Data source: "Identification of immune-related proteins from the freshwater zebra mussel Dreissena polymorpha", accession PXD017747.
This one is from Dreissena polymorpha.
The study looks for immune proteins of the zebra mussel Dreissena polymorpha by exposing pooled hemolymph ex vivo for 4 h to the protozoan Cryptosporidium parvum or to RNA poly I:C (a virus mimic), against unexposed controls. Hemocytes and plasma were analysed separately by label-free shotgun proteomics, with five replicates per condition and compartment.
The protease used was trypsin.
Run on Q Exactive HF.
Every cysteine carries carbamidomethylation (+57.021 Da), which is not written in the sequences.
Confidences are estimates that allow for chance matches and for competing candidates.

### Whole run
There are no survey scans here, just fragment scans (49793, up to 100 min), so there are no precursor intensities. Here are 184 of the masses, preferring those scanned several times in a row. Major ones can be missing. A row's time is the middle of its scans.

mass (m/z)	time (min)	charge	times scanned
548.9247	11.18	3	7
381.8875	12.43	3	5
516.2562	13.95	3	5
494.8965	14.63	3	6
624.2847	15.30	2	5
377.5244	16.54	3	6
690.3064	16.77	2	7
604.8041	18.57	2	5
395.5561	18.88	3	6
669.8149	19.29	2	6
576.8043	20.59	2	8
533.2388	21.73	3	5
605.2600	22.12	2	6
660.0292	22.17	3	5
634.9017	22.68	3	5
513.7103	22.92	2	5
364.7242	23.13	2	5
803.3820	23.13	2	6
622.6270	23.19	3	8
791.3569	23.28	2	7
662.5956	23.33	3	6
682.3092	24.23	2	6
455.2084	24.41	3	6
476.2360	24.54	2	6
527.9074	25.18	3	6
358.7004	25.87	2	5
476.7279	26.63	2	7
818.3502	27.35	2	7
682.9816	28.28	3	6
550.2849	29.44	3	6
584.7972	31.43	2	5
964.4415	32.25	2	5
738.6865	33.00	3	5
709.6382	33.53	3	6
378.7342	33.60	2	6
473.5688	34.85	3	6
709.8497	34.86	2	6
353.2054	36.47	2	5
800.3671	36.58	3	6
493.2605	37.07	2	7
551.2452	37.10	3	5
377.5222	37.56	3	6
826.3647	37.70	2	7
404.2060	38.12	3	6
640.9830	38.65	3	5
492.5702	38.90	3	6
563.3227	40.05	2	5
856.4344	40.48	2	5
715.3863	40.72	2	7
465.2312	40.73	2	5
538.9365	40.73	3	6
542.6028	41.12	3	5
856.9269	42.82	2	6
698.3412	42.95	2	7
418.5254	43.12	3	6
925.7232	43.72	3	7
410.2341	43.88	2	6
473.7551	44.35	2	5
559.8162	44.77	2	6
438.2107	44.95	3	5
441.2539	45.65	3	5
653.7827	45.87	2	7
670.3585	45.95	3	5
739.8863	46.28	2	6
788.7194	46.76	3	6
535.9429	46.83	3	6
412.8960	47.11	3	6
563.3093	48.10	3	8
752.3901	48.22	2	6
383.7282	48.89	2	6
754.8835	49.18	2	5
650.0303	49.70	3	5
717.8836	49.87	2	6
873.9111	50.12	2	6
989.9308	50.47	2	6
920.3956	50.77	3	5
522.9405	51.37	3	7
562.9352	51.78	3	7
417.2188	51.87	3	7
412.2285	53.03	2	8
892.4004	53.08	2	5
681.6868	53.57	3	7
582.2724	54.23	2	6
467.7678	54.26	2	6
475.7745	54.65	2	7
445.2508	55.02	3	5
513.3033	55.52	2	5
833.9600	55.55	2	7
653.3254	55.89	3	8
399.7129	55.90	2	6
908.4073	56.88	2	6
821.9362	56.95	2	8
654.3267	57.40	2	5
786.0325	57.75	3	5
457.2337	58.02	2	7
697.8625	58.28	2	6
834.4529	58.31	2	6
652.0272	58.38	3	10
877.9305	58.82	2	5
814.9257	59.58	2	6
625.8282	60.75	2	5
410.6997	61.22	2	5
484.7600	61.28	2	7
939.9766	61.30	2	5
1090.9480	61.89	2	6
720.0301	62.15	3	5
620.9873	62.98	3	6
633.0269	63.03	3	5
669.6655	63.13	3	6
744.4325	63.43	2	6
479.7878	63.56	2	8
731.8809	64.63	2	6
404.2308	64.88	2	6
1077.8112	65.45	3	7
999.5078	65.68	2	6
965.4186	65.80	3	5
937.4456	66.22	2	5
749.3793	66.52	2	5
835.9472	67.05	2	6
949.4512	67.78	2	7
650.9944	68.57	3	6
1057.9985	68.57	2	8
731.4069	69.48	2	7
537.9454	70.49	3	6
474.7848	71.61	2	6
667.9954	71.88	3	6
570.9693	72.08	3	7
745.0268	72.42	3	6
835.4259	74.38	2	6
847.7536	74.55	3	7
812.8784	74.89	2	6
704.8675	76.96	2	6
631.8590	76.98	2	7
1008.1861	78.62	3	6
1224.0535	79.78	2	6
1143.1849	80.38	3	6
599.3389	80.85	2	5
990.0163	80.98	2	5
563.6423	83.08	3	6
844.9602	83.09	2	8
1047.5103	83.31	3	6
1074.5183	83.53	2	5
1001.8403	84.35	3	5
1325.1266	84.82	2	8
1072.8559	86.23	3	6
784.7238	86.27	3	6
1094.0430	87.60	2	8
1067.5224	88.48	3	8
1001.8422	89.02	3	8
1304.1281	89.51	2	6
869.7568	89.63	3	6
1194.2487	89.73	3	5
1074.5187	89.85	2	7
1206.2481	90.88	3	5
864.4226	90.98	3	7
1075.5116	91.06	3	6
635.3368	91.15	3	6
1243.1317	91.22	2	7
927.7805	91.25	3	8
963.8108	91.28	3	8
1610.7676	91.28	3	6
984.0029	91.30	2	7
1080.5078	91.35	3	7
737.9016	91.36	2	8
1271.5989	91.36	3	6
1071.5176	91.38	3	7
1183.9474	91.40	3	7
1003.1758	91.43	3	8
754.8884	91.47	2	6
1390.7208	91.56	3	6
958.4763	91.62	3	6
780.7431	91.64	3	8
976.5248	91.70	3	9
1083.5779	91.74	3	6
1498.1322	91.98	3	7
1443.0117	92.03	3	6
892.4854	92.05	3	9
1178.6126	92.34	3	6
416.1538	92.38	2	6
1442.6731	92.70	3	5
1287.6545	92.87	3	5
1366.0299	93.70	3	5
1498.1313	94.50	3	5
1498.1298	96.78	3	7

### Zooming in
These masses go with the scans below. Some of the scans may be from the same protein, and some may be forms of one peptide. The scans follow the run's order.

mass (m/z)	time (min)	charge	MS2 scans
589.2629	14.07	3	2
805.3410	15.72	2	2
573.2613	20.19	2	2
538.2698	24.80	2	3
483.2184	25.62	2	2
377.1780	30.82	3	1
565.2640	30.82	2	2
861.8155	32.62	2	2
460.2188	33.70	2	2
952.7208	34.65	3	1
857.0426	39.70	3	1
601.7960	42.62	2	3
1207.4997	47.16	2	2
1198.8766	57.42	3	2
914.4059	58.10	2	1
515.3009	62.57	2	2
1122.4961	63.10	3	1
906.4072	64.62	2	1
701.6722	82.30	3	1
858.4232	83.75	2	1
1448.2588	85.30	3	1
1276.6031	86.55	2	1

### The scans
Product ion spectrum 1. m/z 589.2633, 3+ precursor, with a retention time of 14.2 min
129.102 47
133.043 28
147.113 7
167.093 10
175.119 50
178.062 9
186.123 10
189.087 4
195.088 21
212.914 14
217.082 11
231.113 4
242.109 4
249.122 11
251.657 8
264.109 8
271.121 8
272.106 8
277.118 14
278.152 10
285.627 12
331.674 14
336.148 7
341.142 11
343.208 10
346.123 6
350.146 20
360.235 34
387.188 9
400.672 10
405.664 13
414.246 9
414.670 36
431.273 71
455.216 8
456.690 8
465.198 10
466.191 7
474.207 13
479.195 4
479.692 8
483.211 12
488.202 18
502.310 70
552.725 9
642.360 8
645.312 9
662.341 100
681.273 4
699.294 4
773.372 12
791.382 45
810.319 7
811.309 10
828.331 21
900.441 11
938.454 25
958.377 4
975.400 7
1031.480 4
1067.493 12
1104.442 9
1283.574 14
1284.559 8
Sequence: CKGHSEEFECAAGKR
Est. probability: 95%
Not ruled out: none close
Protein: Uncharacterized protein (DPMN_031324, A0A9D4RH80)
Assigned peaks: y1 (175.119) | y3 (360.235) | y4 (431.273) | y5 (502.310) | y5++ (251.657) | y6 (662.341) | y6++ (331.674) | y7 (791.382) | y8 (938.454) | y9 (1067.493) | y11 (1283.574) | b4 (483.211) | b4++ (242.109) | b5++ (285.627) | b6 (699.294) | b6++ (350.146) | b7 (828.331) | b7++ (414.670) | b8 (975.400) | b8++ (488.202) | b9 (1104.442) | b9++ (552.725) | y3-NH3 (343.208) | y4-NH3 (414.246) | y6-NH3 (645.312) | y7-H2O (773.372) | y7-H2O++ (387.188) | b2-H2O (271.121) | b2-NH3 (272.106) | b4-H2O (465.198) | b4-NH3 (466.191) | b6-H2O (681.273) | b6-H2O++ (341.142) | b7-H2O (810.319) | b7-NH3 (811.309) | b7-H2O++ (405.664) | b8-NH3 (958.377) | b8-H2O++ (479.195) | b8-NH3++ (479.692) | a1 (133.043) | a4 (455.216) | int. GH-CO (167.093) | int. KG (186.123) | int. SE-CO (189.087) | int. GH (195.088) | int. SE (217.082) | int. EF-CO (249.122) | int. EF (277.118) | int. SEE (346.123)

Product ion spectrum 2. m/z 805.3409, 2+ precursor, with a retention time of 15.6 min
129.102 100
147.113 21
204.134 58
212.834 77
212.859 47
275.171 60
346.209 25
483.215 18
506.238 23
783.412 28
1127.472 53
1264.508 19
Relative to scan 1, this peptide measures about 156.10 Da lighter. The peaks in common include scan 1's b4. Moved by the same mass: that scan's y3 to 204.134 (y2 here), y4 to 275.171 (y3 here), y5 to 346.209 (y4 here), y6 to 506.238 (y5 here), y11 to 1127.472 (y10 here).
Sequence: CKGHSEEFECAAGK
Est. probability: 99%
Not ruled out: none close
Protein: Uncharacterized protein (DPMN_031324, A0A9D4RH80)
Assigned peaks: y1 (147.113) | y2 (204.134) | y3 (275.171) | y4 (346.209) | y5 (506.238) | y10 (1127.472) | y11 (1264.508) | b4 (483.215) | y1-H2O (129.102)

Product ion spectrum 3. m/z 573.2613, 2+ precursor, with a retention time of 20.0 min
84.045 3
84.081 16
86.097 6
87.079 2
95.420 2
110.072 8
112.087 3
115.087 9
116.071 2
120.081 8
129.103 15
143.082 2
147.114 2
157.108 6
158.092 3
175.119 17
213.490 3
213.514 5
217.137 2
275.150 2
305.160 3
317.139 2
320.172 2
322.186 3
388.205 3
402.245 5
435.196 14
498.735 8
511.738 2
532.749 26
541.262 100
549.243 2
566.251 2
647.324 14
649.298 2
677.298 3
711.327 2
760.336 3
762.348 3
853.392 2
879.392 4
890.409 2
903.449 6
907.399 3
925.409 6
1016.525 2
Sequence: RYDGGQM(ox)FR
Est. probability: 99%
Not ruled out: none close
Protein: Uncharacterized protein (DPMN_031324, A0A9D4RH80)
Assigned peaks: y1 (175.119) | y2 (322.186) | y6 (711.327) | b2 (320.172) | b3 (435.196) | b5 (549.243) | b6 (677.298) | y1-H2O (157.108) | y1-NH3 (158.092) | y2-NH3 (305.160) | y6-CH4SO (647.324) | y7-CH4SO (762.348) | b7-CH4SO (760.336) | p-CH4SO++ (541.262) | imm(Q-NH3) (84.045) | imm(R-NH3) (112.087) | imm(F) (120.081)

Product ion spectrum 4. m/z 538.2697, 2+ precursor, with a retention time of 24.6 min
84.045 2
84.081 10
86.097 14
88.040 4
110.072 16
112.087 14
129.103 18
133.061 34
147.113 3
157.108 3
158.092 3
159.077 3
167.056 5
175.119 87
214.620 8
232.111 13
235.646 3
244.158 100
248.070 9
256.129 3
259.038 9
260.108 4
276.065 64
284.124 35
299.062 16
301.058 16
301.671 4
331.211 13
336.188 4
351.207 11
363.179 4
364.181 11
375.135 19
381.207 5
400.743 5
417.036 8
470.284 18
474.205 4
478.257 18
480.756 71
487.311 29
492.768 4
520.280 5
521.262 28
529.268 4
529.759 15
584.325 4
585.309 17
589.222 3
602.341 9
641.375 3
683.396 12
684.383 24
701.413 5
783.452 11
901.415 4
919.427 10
Sequence: DCVVDGVRR
Est. probability: 99%
Not ruled out: none close
Protein: Uncharacterized protein (DPMN_031324, A0A9D4RH80)
Assigned peaks: y1 (175.119) | y4 (487.311) | y4++ (244.158) | y5 (602.341) | y5++ (301.671) | y6 (701.413) | y6++ (351.207) | y7++ (400.743) | y8++ (480.756) | b2 (276.065) | b3 (375.135) | b4 (474.205) | b5 (589.222) | b8 (901.415) | y1-H2O (157.108) | y1-NH3 (158.092) | y4-NH3 (470.284) | y4-NH3++ (235.646) | y5-H2O (584.325) | y5-NH3 (585.309) | y6-H2O (683.396) | y6-NH3 (684.383) | y7-NH3 (783.452) | a1 (88.040) | a2 (248.070) | p-H2O++ (529.268) | p-NH3++ (529.759) | int. CV-CO (232.111) | int. CV (260.108) | imm(R-NH3) (112.087)

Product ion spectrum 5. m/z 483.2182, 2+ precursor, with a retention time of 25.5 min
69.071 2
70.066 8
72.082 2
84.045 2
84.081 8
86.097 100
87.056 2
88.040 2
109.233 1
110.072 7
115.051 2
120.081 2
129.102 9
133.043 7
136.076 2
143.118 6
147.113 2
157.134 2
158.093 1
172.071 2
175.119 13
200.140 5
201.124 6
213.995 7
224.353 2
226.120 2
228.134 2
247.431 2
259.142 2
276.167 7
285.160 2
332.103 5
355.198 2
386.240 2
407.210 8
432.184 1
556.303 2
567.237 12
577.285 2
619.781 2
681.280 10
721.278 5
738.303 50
Sequence: GGIGNCMTR
Est. probability: 99%
Not ruled out: none close
Protein: Uncharacterized protein (DPMN_031324, A0A9D4RH80)
Assigned peaks: y1 (175.119) | y2 (276.167) | y3 (407.210) | y4 (567.237) | y5 (681.280) | y6 (738.303) | b2 (115.051) | b3 (228.134) | b4 (285.160) | y1-NH3 (158.093) | y2-NH3 (259.142) | y6-NH3 (721.278) | a2 (87.056) | a3 (200.140) | int. GN (172.071) | int. GNC (332.103) | imm(L/I) (86.097) | imm(C(cam)) (133.043)

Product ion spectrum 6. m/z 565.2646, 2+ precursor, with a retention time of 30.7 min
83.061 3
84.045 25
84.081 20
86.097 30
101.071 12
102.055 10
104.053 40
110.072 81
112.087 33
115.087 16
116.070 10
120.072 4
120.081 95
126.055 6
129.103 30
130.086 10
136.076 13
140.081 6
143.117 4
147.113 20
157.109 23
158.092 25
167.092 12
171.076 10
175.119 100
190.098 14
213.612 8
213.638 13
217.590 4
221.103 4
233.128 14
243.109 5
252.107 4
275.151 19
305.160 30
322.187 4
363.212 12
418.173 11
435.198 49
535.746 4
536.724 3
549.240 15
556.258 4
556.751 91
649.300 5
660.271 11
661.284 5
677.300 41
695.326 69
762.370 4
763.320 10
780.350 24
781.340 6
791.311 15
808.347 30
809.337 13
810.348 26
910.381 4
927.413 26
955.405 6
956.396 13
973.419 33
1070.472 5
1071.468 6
Compared with scan 3, this peptide measures about 15.99 Da lighter. Shared peaks include scan 3's b3, b5, b6, y1 and y2. Moved by the same mass: that scan's y6 to 695.326.
Sequence: RYDGGQMFR
Est. probability: 99%
Not ruled out: none close
Protein: Uncharacterized protein (DPMN_031324, A0A9D4RH80)
Assigned peaks: y1 (175.119) | y2 (322.187) | y6 (695.326) | y7 (810.348) | y8 (973.419) | b3 (435.198) | b5 (549.240) | b6 (677.300) | b7 (808.347) | b8 (955.405) | y1-H2O (157.109) | y1-NH3 (158.092) | y2-NH3 (305.160) | y8-NH3 (956.396) | b3-NH3 (418.173) | b6-NH3 (660.271) | b7-NH3 (791.311) | a7 (780.350) | a8 (927.413) | p-H2O++ (556.258) | p-NH3++ (556.751) | int. GGQ (243.109) | imm(Q-NH3) (84.045) | imm(Q) (101.071) | imm(M) (104.053) | imm(R-NH3) (112.087) | imm(F) (120.081) | imm(Y) (136.076)

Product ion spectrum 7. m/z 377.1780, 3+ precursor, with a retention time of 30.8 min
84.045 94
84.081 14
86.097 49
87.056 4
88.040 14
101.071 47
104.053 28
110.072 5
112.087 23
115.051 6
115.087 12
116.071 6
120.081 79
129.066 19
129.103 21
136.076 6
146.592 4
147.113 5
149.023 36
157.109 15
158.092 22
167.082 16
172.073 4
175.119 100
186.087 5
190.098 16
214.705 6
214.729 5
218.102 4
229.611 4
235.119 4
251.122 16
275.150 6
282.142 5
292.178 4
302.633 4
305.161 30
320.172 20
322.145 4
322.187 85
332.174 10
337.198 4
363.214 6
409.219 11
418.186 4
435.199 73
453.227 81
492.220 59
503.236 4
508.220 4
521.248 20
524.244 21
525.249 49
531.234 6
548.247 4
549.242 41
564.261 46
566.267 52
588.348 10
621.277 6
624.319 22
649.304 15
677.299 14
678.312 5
The same neutral mass as scan 6, in a different charge state and at about the same time. Recurring here: that scan's b3, b5, b6, y1 and y2.
Sequence: RYDGGQMFR
Est. probability: 99%
Not ruled out: none close
Protein: Uncharacterized protein (DPMN_031324, A0A9D4RH80)
Assigned peaks: y1 (175.119) | y2 (322.187) | y3 (453.227) | b2 (320.172) | b3 (435.199) | b3++ (218.102) | b4 (492.220) | b5 (549.242) | b6 (677.299) | y1-H2O (157.109) | y1-NH3 (158.092) | y2-NH3 (305.161) | y4-NH3 (564.261) | y5-NH3 (621.277) | b5-H2O (531.234) | a2 (292.178) | a5 (521.248) | a6 (649.304) | int. GG-CO (87.056) | int. GG (115.051) | int. GQ (186.087) | imm(Q-NH3) (84.045) | imm(D) (88.040) | imm(Q) (101.071) | imm(M) (104.053) | imm(R-NH3) (112.087) | imm(F) (120.081) | imm(Y) (136.076)

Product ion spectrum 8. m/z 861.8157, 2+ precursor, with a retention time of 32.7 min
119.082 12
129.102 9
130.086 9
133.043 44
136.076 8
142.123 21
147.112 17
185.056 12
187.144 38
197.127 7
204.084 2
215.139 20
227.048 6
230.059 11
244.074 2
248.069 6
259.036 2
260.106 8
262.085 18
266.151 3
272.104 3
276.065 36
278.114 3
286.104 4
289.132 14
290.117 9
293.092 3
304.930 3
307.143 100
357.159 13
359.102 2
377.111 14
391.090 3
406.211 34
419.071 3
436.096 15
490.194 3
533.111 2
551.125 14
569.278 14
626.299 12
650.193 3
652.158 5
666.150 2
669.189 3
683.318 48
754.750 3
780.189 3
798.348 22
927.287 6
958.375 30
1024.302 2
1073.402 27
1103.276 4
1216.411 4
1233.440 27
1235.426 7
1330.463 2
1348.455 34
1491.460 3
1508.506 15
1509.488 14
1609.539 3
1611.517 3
Sequence: ITCDCDCDGGYVCK
Est. probability: 99%
Not ruled out: none close
Protein: Uncharacterized protein (DPMN_031324, A0A9D4RH80)
Assigned peaks: y1 (147.112) | y2 (307.143) | y3 (406.211) | y4 (569.278) | y5 (626.299) | y6 (683.318) | y7 (798.348) | y8 (958.375) | y9 (1073.402) | y10 (1233.440) | y11 (1348.455) | y12 (1508.506) | y12++ (754.750) | y13 (1609.539) | b2 (215.139) | b4 (490.194) | y1-H2O (129.102) | y1-NH3 (130.086) | y2-H2O (289.132) | y2-NH3 (290.117) | y10-NH3 (1216.411) | y11-H2O (1330.463) | y12-NH3 (1491.460) | b2-H2O (197.127) | b3-H2O (357.159) | a2 (187.144) | int. TC-H2O (244.074) | int. CD-CO (248.069) | int. VC (260.106) | int. TC (262.085) | int. CD (276.065) | int. GGY (278.114) | int. TCD-H2O (359.102) | int. TCD (377.111) | int. DCD (391.090) | int. CDC (436.096) | int. CDCD (551.125) | imm(C(cam)) (133.043) | imm(Y) (136.076)

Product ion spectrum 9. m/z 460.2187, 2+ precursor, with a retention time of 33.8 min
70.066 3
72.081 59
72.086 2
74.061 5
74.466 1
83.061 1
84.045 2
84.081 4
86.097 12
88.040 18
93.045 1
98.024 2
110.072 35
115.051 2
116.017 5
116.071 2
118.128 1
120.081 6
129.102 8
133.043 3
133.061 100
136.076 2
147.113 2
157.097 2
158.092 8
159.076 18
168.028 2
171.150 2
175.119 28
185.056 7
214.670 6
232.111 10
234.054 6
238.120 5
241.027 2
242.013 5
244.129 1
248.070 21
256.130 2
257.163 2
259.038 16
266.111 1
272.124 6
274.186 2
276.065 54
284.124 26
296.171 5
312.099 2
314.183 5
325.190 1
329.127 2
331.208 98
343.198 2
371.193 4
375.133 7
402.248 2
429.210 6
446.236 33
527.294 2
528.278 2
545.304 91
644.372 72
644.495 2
Against scan 4, this peptide measures about 156.10 Da lighter. The peaks in common include that scan's b2, b3 and y1. Moved by the same mass: scan 4's y4 to 331.208 (y3 here), y5 to 446.236 (y4 here), y6 to 545.304 (y5 here).
Sequence: DCVVDGVR
Est. probability: 99%
Not ruled out: none close
Protein: Uncharacterized protein (DPMN_031324, A0A9D4RH80)
Assigned peaks: y1 (175.119) | y2 (274.186) | y3 (331.208) | y4 (446.236) | y5 (545.304) | y6 (644.372) | b2 (276.065) | b3 (375.133) | y1-NH3 (158.092) | y2-NH3 (257.163) | y3-NH3 (314.183) | y4-NH3 (429.210) | y5-H2O (527.294) | y5-NH3 (528.278) | a1 (88.040) | a2 (248.070) | int. GV-CO (129.102) | int. GV (157.097) | int. VDG (272.124) | int. VVDG (371.193) | imm(V) (72.081) | imm(C(cam)) (133.043)

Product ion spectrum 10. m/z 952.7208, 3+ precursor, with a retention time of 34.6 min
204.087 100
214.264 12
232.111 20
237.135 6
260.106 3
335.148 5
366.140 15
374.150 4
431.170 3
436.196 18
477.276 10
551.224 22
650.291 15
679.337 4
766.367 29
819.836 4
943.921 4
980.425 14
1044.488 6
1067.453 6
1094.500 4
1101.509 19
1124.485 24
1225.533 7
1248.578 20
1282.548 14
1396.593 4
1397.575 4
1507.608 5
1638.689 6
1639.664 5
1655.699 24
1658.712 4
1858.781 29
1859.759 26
Sequence: CVNGTGSGCLVDTCR plus an N-glycan near 1200 Da; its composition is open
Est. probability: 90%
Not ruled out: none close
Protein: Uncharacterized protein (DPMN_031324, A0A9D4RH80)
Assigned peaks: y2 (335.148) | y3 (436.196) | y4 (551.224) | y5 (650.291) | y8 (980.425) | y9 (1067.453) | y10 (1124.485) | y11 (1225.533) | y12 (1282.548) | y13 (1396.593) | b2 (260.106) | b3 (374.150) | b4 (431.170) | a2 (232.111) | oxonium HexNAc (204.087) | oxonium HexHexNAc (366.140) | Y0 (1655.699) | Y1 (1858.781)

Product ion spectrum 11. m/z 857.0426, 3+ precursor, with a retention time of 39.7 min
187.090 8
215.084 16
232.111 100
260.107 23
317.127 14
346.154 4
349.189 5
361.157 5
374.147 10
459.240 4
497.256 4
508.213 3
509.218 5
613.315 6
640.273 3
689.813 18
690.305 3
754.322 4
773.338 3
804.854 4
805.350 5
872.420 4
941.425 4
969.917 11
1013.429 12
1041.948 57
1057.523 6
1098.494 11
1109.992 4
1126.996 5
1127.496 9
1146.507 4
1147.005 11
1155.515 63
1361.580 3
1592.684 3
Sequence: CVGGIGSGCLTESCNQCVANNRR
Est. probability: 90%
Not ruled out: none close
Protein: Uncharacterized protein (DPMN_031324, A0A9D4RH80)
Assigned peaks: y11++ (689.813) | y12++ (754.322) | y13++ (804.854) | y15++ (941.425) | y16++ (969.917) | y17++ (1013.429) | y18++ (1041.948) | y19++ (1098.494) | y20++ (1126.996) | y21++ (1155.515) | b2 (260.107) | b3 (317.127) | b4 (374.147) | y5-NH3 (613.315) | y7-NH3 (872.420) | y11-NH3 (1361.580) | y21-H2O++ (1146.507) | y21-NH3++ (1147.005) | a2 (232.111) | a4 (346.154) | y13++ M+1 (805.350) | y20++ M+1 (1127.496)

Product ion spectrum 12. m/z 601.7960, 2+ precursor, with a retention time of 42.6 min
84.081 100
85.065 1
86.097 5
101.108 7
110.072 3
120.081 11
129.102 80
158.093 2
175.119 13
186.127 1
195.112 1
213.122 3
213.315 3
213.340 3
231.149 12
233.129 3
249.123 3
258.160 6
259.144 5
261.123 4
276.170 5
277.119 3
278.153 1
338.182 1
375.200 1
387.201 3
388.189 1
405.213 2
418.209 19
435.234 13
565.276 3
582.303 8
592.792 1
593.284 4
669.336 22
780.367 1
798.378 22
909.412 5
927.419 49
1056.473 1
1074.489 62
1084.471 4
Sequence: KFEESFPYR
Est. probability: 99%
Not ruled out: none close
Protein: Uncharacterized protein (DPMN_031324, A0A9D4RH80)
Assigned peaks: y1 (175.119) | y2 (338.182) | y3 (435.234) | y4 (582.303) | y5 (669.336) | y6 (798.378) | y7 (927.419) | y8 (1074.489) | b2 (276.170) | b3 (405.213) | y1-NH3 (158.093) | y3-NH3 (418.209) | y4-NH3 (565.276) | y6-H2O (780.367) | y7-H2O (909.412) | y8-H2O (1056.473) | b2-H2O (258.160) | b2-NH3 (259.144) | b3-H2O (387.201) | b3-NH3 (388.189) | a1 (101.108) | p-H2O++ (592.792) | p-NH3++ (593.284) | int. PY-CO (233.129) | int. FE-CO (249.123) | int. PY (261.123) | int. FE (277.119) | imm(K-NH3) (84.081) | imm(F) (120.081)

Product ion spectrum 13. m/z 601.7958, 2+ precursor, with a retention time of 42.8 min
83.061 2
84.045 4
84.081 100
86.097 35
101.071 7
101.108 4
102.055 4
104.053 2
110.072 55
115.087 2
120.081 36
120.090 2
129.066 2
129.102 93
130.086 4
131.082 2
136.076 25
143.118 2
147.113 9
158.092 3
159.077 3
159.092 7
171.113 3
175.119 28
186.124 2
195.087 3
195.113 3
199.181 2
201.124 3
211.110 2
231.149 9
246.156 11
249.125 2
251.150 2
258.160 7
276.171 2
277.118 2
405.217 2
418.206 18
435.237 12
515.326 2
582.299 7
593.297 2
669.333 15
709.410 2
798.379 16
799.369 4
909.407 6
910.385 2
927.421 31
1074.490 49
The same precursor as scan 12 and at about the same time. The peaks in common include that scan's b3, y1, y3, y4, y5, y6, y7 and y8.
Sequence: KFEESFPYR
Est. probability: 99%
Not ruled out: none close
Protein: Uncharacterized protein (DPMN_031324, A0A9D4RH80)
Assigned peaks: y1 (175.119) | y3 (435.237) | y4 (582.299) | y5 (669.333) | y6 (798.379) | y7 (927.421) | y8 (1074.490) | b2 (276.171) | b3 (405.217) | y1-NH3 (158.092) | y3-NH3 (418.206) | y7-H2O (909.407) | b2-H2O (258.160) | a1 (101.108) | int. FE-CO (249.125) | int. FE (277.118) | imm(E-H2O) (84.045) | imm(K-NH3) (84.081) | imm(E) (102.055) | imm(F) (120.081) | imm(Y) (136.076)

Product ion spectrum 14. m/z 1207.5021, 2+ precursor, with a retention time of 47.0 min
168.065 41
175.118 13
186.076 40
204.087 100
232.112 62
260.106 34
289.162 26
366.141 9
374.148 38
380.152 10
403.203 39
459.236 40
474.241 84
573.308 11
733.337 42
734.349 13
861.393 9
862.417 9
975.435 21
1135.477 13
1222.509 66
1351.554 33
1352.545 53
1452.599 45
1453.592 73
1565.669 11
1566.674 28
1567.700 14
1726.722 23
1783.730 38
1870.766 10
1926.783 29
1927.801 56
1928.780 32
Sequence: CVGGIGSGCLTESCNQCVANNR as its M+1 isotope
Est. probability: 40%
Not ruled out: none close
Protein: Uncharacterized protein (DPMN_031324, A0A9D4RH80), if the peptide is right
Assigned peaks: y1 (175.118) | y2 (289.162) | y3 (403.203) | y4 (474.241) | y5 (573.308) | y6 (733.337) | y7 (861.393) | y8 (975.435) | y9 (1135.477) | y10 (1222.509) | y11 (1351.554) | y12 (1452.599) | y13 (1565.669) | y17 (1926.783) | b2 (260.106) | b4 (374.148) | a2 (232.112) | y12 M+1 (1453.592) | y13 M+1 (1566.674) | y17 M+1 (1927.801)

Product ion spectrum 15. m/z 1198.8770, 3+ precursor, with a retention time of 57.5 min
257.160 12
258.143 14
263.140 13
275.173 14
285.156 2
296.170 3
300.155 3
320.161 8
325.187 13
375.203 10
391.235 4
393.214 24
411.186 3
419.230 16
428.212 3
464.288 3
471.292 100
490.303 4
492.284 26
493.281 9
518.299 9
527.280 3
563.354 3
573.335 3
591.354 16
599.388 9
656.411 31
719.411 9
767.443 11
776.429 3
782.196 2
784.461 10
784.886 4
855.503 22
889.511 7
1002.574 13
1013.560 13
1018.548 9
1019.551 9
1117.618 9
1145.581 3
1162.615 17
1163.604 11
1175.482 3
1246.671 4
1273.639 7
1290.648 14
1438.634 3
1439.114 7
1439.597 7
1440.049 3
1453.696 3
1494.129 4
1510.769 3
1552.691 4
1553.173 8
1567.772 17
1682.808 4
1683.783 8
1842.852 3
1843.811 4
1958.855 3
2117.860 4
Sequence: TKYVVQGLEVECACDCDGGYQCFAQGKPVQK
Est. probability: 99%
Not ruled out: none close
Protein: Uncharacterized protein (DPMN_031324, A0A9D4RH80)
Assigned peaks: y2 (275.173) | y4 (471.292) | y5 (599.388) | y6 (656.411) | y7 (784.461) | y8 (855.503) | y9 (1002.574) | y10 (1162.615) | y11 (1290.648) | y13 (1510.769) | y14 (1567.772) | y15 (1682.808) | y16 (1842.852) | y18 (2117.860) | y25++ (1438.634) | b3 (393.214) | b4 (492.284) | b5 (591.354) | b6 (719.411) | b7 (776.429) | b8 (889.511) | b9 (1018.548) | b10 (1117.618) | b11 (1246.671) | y2-H2O (257.160) | y2-NH3 (258.143) | y7-NH3 (767.443) | y9-NH3++ (493.281) | y10-NH3 (1145.581) | y11-NH3 (1273.639) | y26-NH3++ (1494.129) | b3-H2O (375.203) | b5-H2O (573.335) | a4 (464.288) | a5 (563.354) | int. YV (263.140) | int. VQG (285.156) | int. GLE (300.155) | int. PVQ (325.187) | int. KYV (391.235) | int. QGLE (428.212) | int. KYVV (490.303) | b9 M+1 (1019.551)

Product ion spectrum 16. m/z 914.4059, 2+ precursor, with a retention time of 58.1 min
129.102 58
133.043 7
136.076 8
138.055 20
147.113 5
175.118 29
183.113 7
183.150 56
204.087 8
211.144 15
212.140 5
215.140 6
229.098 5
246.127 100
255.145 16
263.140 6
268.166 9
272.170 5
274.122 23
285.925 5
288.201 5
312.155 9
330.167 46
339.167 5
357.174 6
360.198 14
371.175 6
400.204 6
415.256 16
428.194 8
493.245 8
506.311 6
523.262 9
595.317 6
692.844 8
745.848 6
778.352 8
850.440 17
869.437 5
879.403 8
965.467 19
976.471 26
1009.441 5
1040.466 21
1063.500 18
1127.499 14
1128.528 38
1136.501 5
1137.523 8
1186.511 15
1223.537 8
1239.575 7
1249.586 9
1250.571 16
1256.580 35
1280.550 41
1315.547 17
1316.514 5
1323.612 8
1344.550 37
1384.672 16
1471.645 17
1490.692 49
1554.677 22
Sequence: CIPIGCSPCM(ox)IYGQR
Est. probability: 99%
Not ruled out: none close
Protein: Uncharacterized protein (DPMN_031324, A0A9D4RH80)
Assigned peaks: y1 (175.118) | y3 (360.198) | y4 (523.262) | y8 (1040.466) | y9 (1127.499) | y11 (1344.550) | y13 (1554.677) | b2 (274.122) | b3 (371.175) | y8-CH4SO (976.471) | y9-CH4SO (1063.500) | y10-CH4SO (1223.537) | y11-CH4SO (1280.550) | y13-CH4SO (1490.692) | a1 (133.043) | a2 (246.127) | int. PIG (268.166) | int. PIGC (428.194) | imm(Y) (136.076)

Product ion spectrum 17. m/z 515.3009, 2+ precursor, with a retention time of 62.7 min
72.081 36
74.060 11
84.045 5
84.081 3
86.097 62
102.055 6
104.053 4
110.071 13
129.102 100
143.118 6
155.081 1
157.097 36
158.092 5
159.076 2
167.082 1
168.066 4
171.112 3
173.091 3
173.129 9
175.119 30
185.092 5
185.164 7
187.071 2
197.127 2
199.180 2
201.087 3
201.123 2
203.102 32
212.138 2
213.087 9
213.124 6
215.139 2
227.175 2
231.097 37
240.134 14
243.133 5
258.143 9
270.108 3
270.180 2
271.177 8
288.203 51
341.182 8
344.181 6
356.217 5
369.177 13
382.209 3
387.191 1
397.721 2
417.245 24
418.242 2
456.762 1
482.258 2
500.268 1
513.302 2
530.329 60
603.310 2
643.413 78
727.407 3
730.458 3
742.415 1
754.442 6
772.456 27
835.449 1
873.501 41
Sequence: GVTEIIEIR
Est. probability: 99%
Not ruled out: none close
Protein: Uncharacterized protein (DPMN_031324, A0A9D4RH80)
Assigned peaks: y1 (175.119) | y2 (288.203) | y3 (417.245) | y4 (530.329) | y5 (643.413) | y6 (772.456) | y7 (873.501) | b2 (157.097) | b3 (258.143) | b4 (387.191) | b5 (500.268) | y1-NH3 (158.092) | y2-NH3 (271.177) | y4-NH3 (513.302) | y6-H2O (754.442) | b3-H2O (240.134) | b4-H2O (369.177) | b5-H2O (482.258) | a2 (129.102) | int. VT-CO (173.129) | int. II-CO (199.180) | int. VT (201.123) | int. TE-CO (203.102) | int. TE-H2O (213.087) | int. EI-CO (215.139) | int. II (227.175) | int. TE (231.097) | int. EI (243.133) | int. TEI (344.181) | int. EII (356.217) | imm(V) (72.081) | imm(T) (74.060) | imm(E-H2O) (84.045) | imm(L/I) (86.097) | imm(E) (102.055)

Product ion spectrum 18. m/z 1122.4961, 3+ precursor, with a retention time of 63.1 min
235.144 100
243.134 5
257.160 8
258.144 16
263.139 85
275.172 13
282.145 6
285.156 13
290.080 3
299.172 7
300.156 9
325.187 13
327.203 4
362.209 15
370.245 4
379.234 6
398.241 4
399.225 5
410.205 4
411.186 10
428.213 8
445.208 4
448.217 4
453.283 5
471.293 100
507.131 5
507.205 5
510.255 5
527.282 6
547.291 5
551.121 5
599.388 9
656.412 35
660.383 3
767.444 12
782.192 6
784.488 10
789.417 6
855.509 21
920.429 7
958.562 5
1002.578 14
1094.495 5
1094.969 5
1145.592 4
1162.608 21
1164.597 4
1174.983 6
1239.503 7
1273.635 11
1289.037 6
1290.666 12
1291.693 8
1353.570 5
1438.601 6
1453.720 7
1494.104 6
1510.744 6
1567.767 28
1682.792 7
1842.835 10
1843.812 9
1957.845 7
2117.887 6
Against scan 15, the neutral mass is about 229.14 Da lighter. Recurring here: scan 15's y9, y10, y11, y13, y14, y15, y16 and y18. Moved by the same mass: scan 15's b4 to 263.139 (b2 here), b5 to 362.209 (b3 here), b7 to 547.291 (b5 here), b8 to 660.383 (b6 here), b9 to 789.417 (b7 here).
Sequence: YVVQGLEVECACDCDGGYQCFAQGKPVQK
Est. probability: 99%
Not ruled out: none close
Protein: Uncharacterized protein (DPMN_031324, A0A9D4RH80)
Assigned peaks: y2 (275.172) | y4 (471.293) | y5 (599.388) | y6 (656.412) | y8 (855.509) | y9 (1002.578) | y10 (1162.608) | y11 (1290.666) | y12 (1453.720) | y13 (1510.744) | y14 (1567.767) | y15 (1682.792) | y16 (1842.835) | y17 (1957.845) | y18 (2117.887) | y19++ (1094.969) | y20++ (1174.983) | y21++ (1239.503) | y22++ (1289.037) | y23++ (1353.570) | y25++ (1438.601) | b2 (263.139) | b3 (362.209) | b5 (547.291) | b6 (660.383) | b7 (789.417) | y2-H2O (257.160) | y2-NH3 (258.144) | y4-H2O (453.283) | y7-NH3 (767.444) | y10-NH3 (1145.592) | y11-NH3 (1273.635) | a2 (235.144) | int. LE (243.134) | int. GLE-H2O (282.145) | int. VQG (285.156) | int. EC (290.080) | int. QGL (299.172) | int. GLE (300.156) | int. PVQ (325.187) | int. VVQ (327.203) | int. VQGL (398.241) | int. GLEV (399.225) | int. QGLE (428.213) | int. CACD (507.131) | int. QCFA (507.205) | int. CDCD (551.121)

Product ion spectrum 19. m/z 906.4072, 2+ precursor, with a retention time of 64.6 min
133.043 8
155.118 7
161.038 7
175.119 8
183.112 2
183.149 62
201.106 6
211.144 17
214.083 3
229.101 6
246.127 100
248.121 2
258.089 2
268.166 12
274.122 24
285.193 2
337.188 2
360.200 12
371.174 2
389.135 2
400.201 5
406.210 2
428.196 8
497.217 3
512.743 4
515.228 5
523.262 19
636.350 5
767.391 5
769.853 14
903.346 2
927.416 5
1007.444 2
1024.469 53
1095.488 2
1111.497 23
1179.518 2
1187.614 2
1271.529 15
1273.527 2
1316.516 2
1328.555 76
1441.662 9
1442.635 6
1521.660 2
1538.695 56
Relative to scan 16, the neutral mass is about 16.00 Da lighter. The peaks in common include scan 16's b2, b3, y1, y3 and y4. Shifted by that mass: scan 16's y8 to 1024.469, y9 to 1111.497, y11 to 1328.555, y13 to 1538.695.
Sequence: CIPIGCSPCMIYGQR
Est. probability: 99%
Not ruled out: none close
Protein: Uncharacterized protein (DPMN_031324, A0A9D4RH80)
Assigned peaks: y1 (175.119) | y3 (360.200) | y4 (523.262) | y5 (636.350) | y6 (767.391) | y7 (927.416) | y8 (1024.469) | y8++ (512.743) | y9 (1111.497) | y10 (1271.529) | y11 (1328.555) | y13 (1538.695) | y13++ (769.853) | b2 (274.122) | b3 (371.174) | y8-NH3 (1007.444) | y13-NH3 (1521.660) | a1 (133.043) | a2 (246.127) | int. IP-CO (183.149) | int. IP (211.144) | int. PC (258.089) | int. PIG (268.166) | int. PIGC (428.196) | int. PIGCS (515.228)

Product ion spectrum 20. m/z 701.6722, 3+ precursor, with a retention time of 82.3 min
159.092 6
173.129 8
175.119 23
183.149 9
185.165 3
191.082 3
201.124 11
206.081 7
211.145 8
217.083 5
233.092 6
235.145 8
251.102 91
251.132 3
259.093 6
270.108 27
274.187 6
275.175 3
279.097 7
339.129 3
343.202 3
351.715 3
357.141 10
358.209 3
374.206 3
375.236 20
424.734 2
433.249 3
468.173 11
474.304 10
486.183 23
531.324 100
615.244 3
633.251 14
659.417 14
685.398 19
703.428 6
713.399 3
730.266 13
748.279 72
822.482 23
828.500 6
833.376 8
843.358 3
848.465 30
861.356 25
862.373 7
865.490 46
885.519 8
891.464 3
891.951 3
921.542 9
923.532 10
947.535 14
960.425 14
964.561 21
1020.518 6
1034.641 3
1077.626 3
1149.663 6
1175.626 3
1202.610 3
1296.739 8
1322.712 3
Sequence: none found

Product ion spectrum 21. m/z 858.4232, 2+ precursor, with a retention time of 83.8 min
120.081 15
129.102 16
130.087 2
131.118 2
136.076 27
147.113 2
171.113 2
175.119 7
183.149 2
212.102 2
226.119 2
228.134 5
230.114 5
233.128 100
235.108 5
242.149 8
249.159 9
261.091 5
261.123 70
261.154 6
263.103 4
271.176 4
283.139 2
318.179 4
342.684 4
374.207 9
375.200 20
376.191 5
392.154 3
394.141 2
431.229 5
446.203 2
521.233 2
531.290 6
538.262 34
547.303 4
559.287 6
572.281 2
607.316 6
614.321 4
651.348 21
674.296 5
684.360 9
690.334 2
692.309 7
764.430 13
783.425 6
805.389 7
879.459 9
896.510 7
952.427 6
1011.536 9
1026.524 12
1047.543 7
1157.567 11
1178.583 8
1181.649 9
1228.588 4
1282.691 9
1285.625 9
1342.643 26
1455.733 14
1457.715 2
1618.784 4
Sequence: PYLGGAMFDIIYGGNK
Est. probability: 99%
Not ruled out: none close
Protein: Uncharacterized protein (DPMN_031324, A0A9D4RH80)
Assigned peaks: y1 (147.113) | y2 (261.154) | y3 (318.179) | y4 (375.200) | y5 (538.262) | y6 (651.348) | y7 (764.430) | y8 (879.459) | y9 (1026.524) | y10 (1157.567) | y11 (1228.588) | y12 (1285.625) | y13 (1342.643) | y14 (1455.733) | y15 (1618.784) | b2 (261.123) | b3 (374.207) | b4 (431.229) | b6 (559.287) | b7 (690.334) | b9 (952.427) | b11 (1178.583) | y1-H2O (129.102) | y1-NH3 (130.087) | y5-NH3 (521.233) | a2 (233.128) | a6 (531.290) | int. LG (171.113) | int. LGG (228.134) | int. FD-CO (235.108) | int. FD (263.103) | int. YGGN (392.154) | int. MFD (394.141) | imm(F) (120.081) | imm(Y) (136.076)

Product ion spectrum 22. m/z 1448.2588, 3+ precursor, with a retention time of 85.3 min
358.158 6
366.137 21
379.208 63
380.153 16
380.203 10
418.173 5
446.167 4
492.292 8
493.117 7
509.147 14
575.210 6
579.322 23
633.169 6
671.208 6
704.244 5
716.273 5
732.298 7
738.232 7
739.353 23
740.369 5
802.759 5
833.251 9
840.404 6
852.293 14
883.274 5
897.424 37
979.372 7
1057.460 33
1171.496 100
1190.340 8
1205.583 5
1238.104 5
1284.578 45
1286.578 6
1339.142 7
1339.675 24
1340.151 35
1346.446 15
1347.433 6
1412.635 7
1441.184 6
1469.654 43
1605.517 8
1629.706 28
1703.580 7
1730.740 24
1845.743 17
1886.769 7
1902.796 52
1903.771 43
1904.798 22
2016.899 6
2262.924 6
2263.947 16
Sequence: CGCDGTSYCEGVEEVIYVSCIGDTCGQINCGTCSIFGR as its M+2 isotope
Est. probability: 99%
Not ruled out: none close
Protein: Uncharacterized protein (DPMN_031324, A0A9D4RH80)
Assigned peaks: y3 (379.208) | y4 (492.292) | y5 (579.322) | y6 (739.353) | y7 (840.404) | y8 (897.424) | y9 (1057.460) | y10 (1171.496) | y11 (1284.578) | y12 (1412.635) | y13 (1469.654) | y14 (1629.706) | y15 (1730.740) | y16 (1845.743) | y17 (1902.796) | y20 (2262.924) | b4 (493.117) | b10 (1190.340) | b12 (1346.446) | b15 (1703.580) | b6-H2O (633.169) | b8-H2O (883.274) | int. VEE (358.158) | int. SCIG (418.173) | int. CEGV (446.167) | y20 M+1 (2263.947)

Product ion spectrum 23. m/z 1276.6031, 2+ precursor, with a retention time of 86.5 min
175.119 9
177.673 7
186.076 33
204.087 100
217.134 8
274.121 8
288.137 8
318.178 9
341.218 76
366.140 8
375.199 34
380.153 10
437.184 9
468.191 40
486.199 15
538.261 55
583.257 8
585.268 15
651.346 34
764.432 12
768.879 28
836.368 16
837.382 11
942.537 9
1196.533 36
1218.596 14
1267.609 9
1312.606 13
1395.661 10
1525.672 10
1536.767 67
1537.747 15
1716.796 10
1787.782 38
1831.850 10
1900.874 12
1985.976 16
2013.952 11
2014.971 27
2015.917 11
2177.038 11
Sequence: DCSIFGRPYLGGAMFDIIYGGNK as its M+1 isotope
Est. probability: 40%
Not ruled out: none close
Protein: Uncharacterized protein (DPMN_031324, A0A9D4RH80), if the peptide is right
Assigned peaks: y3 (318.178) | y4 (375.199) | y5 (538.261) | y6 (651.346) | y7 (764.432) | y22++ (1218.596) | b7 (836.368) | b16 (1787.782) | b17 (1900.874) | b18 (2013.952) | b19 (2177.038) | p-NH3++ (1267.609) | b18 M+1 (2014.971)

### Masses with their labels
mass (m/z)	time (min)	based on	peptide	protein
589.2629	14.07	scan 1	CKGHSEEFECAAGKR	Uncharacterized protein (A0A9D4RH80)
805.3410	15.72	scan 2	CKGHSEEFECAAGK	Uncharacterized protein (A0A9D4RH80)
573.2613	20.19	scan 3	RYDGGQM(ox)FR	Uncharacterized protein (A0A9D4RH80)
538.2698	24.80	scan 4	DCVVDGVRR	Uncharacterized protein (A0A9D4RH80)
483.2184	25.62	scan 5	GGIGNCMTR	Uncharacterized protein (A0A9D4RH80)
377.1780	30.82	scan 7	RYDGGQMFR	Uncharacterized protein (A0A9D4RH80)
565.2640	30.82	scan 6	RYDGGQMFR	Uncharacterized protein (A0A9D4RH80)
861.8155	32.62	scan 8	ITCDCDCDGGYVCK	Uncharacterized protein (A0A9D4RH80)
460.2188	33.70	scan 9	DCVVDGVR	Uncharacterized protein (A0A9D4RH80)
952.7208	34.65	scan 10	CVNGTGSGCLVDTCR, glycosylated (about 1200 Da of glycan, composition uncertain)	Uncharacterized protein (A0A9D4RH80)
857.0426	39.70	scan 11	CVGGIGSGCLTESCNQCVANNRR	Uncharacterized protein (A0A9D4RH80)
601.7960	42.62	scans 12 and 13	KFEESFPYR	Uncharacterized protein (A0A9D4RH80)
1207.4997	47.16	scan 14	CVGGIGSGCLTESCNQCVANNR as its M+1 isotope (only a guess)	Uncharacterized protein (A0A9D4RH80), if the peptide is right
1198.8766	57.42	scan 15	TKYVVQGLEVECACDCDGGYQCFAQGKPVQK	Uncharacterized protein (A0A9D4RH80)
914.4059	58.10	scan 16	CIPIGCSPCM(ox)IYGQR	Uncharacterized protein (A0A9D4RH80)
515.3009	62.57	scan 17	GVTEIIEIR	Uncharacterized protein (A0A9D4RH80)
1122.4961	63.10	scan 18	YVVQGLEVECACDCDGGYQCFAQGKPVQK	Uncharacterized protein (A0A9D4RH80)
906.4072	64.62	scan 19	CIPIGCSPCMIYGQR	Uncharacterized protein (A0A9D4RH80)
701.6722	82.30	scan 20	unknown	-
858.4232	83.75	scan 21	PYLGGAMFDIIYGGNK	Uncharacterized protein (A0A9D4RH80)
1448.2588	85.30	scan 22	CGCDGTSYCEGVEEVIYVSCIGDTCGQINCGTCSIFGR as its M+2 isotope	Uncharacterized protein (A0A9D4RH80)
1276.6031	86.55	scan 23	DCSIFGRPYLGGAMFDIIYGGNK as its M+1 isotope (only a guess)	Uncharacterized protein (A0A9D4RH80), if the peptide is right

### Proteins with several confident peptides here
- Scans 1, 2, 3, 4, 5, 6, 7, 8, 9, 10, 11, 12, 13, 15, 16, 17, 18, 19, 21 and 22: 16 peptides of Uncharacterized protein (DPMN_031324, A0A9D4RH80). These scans cover residues 453-482, 492-522, 614-622, 678-692, 729-743, 781-789, 816-846, 860-877, 888-925 and 954-968 of its 3067 residues. Scans 14 and 23 may belong here too.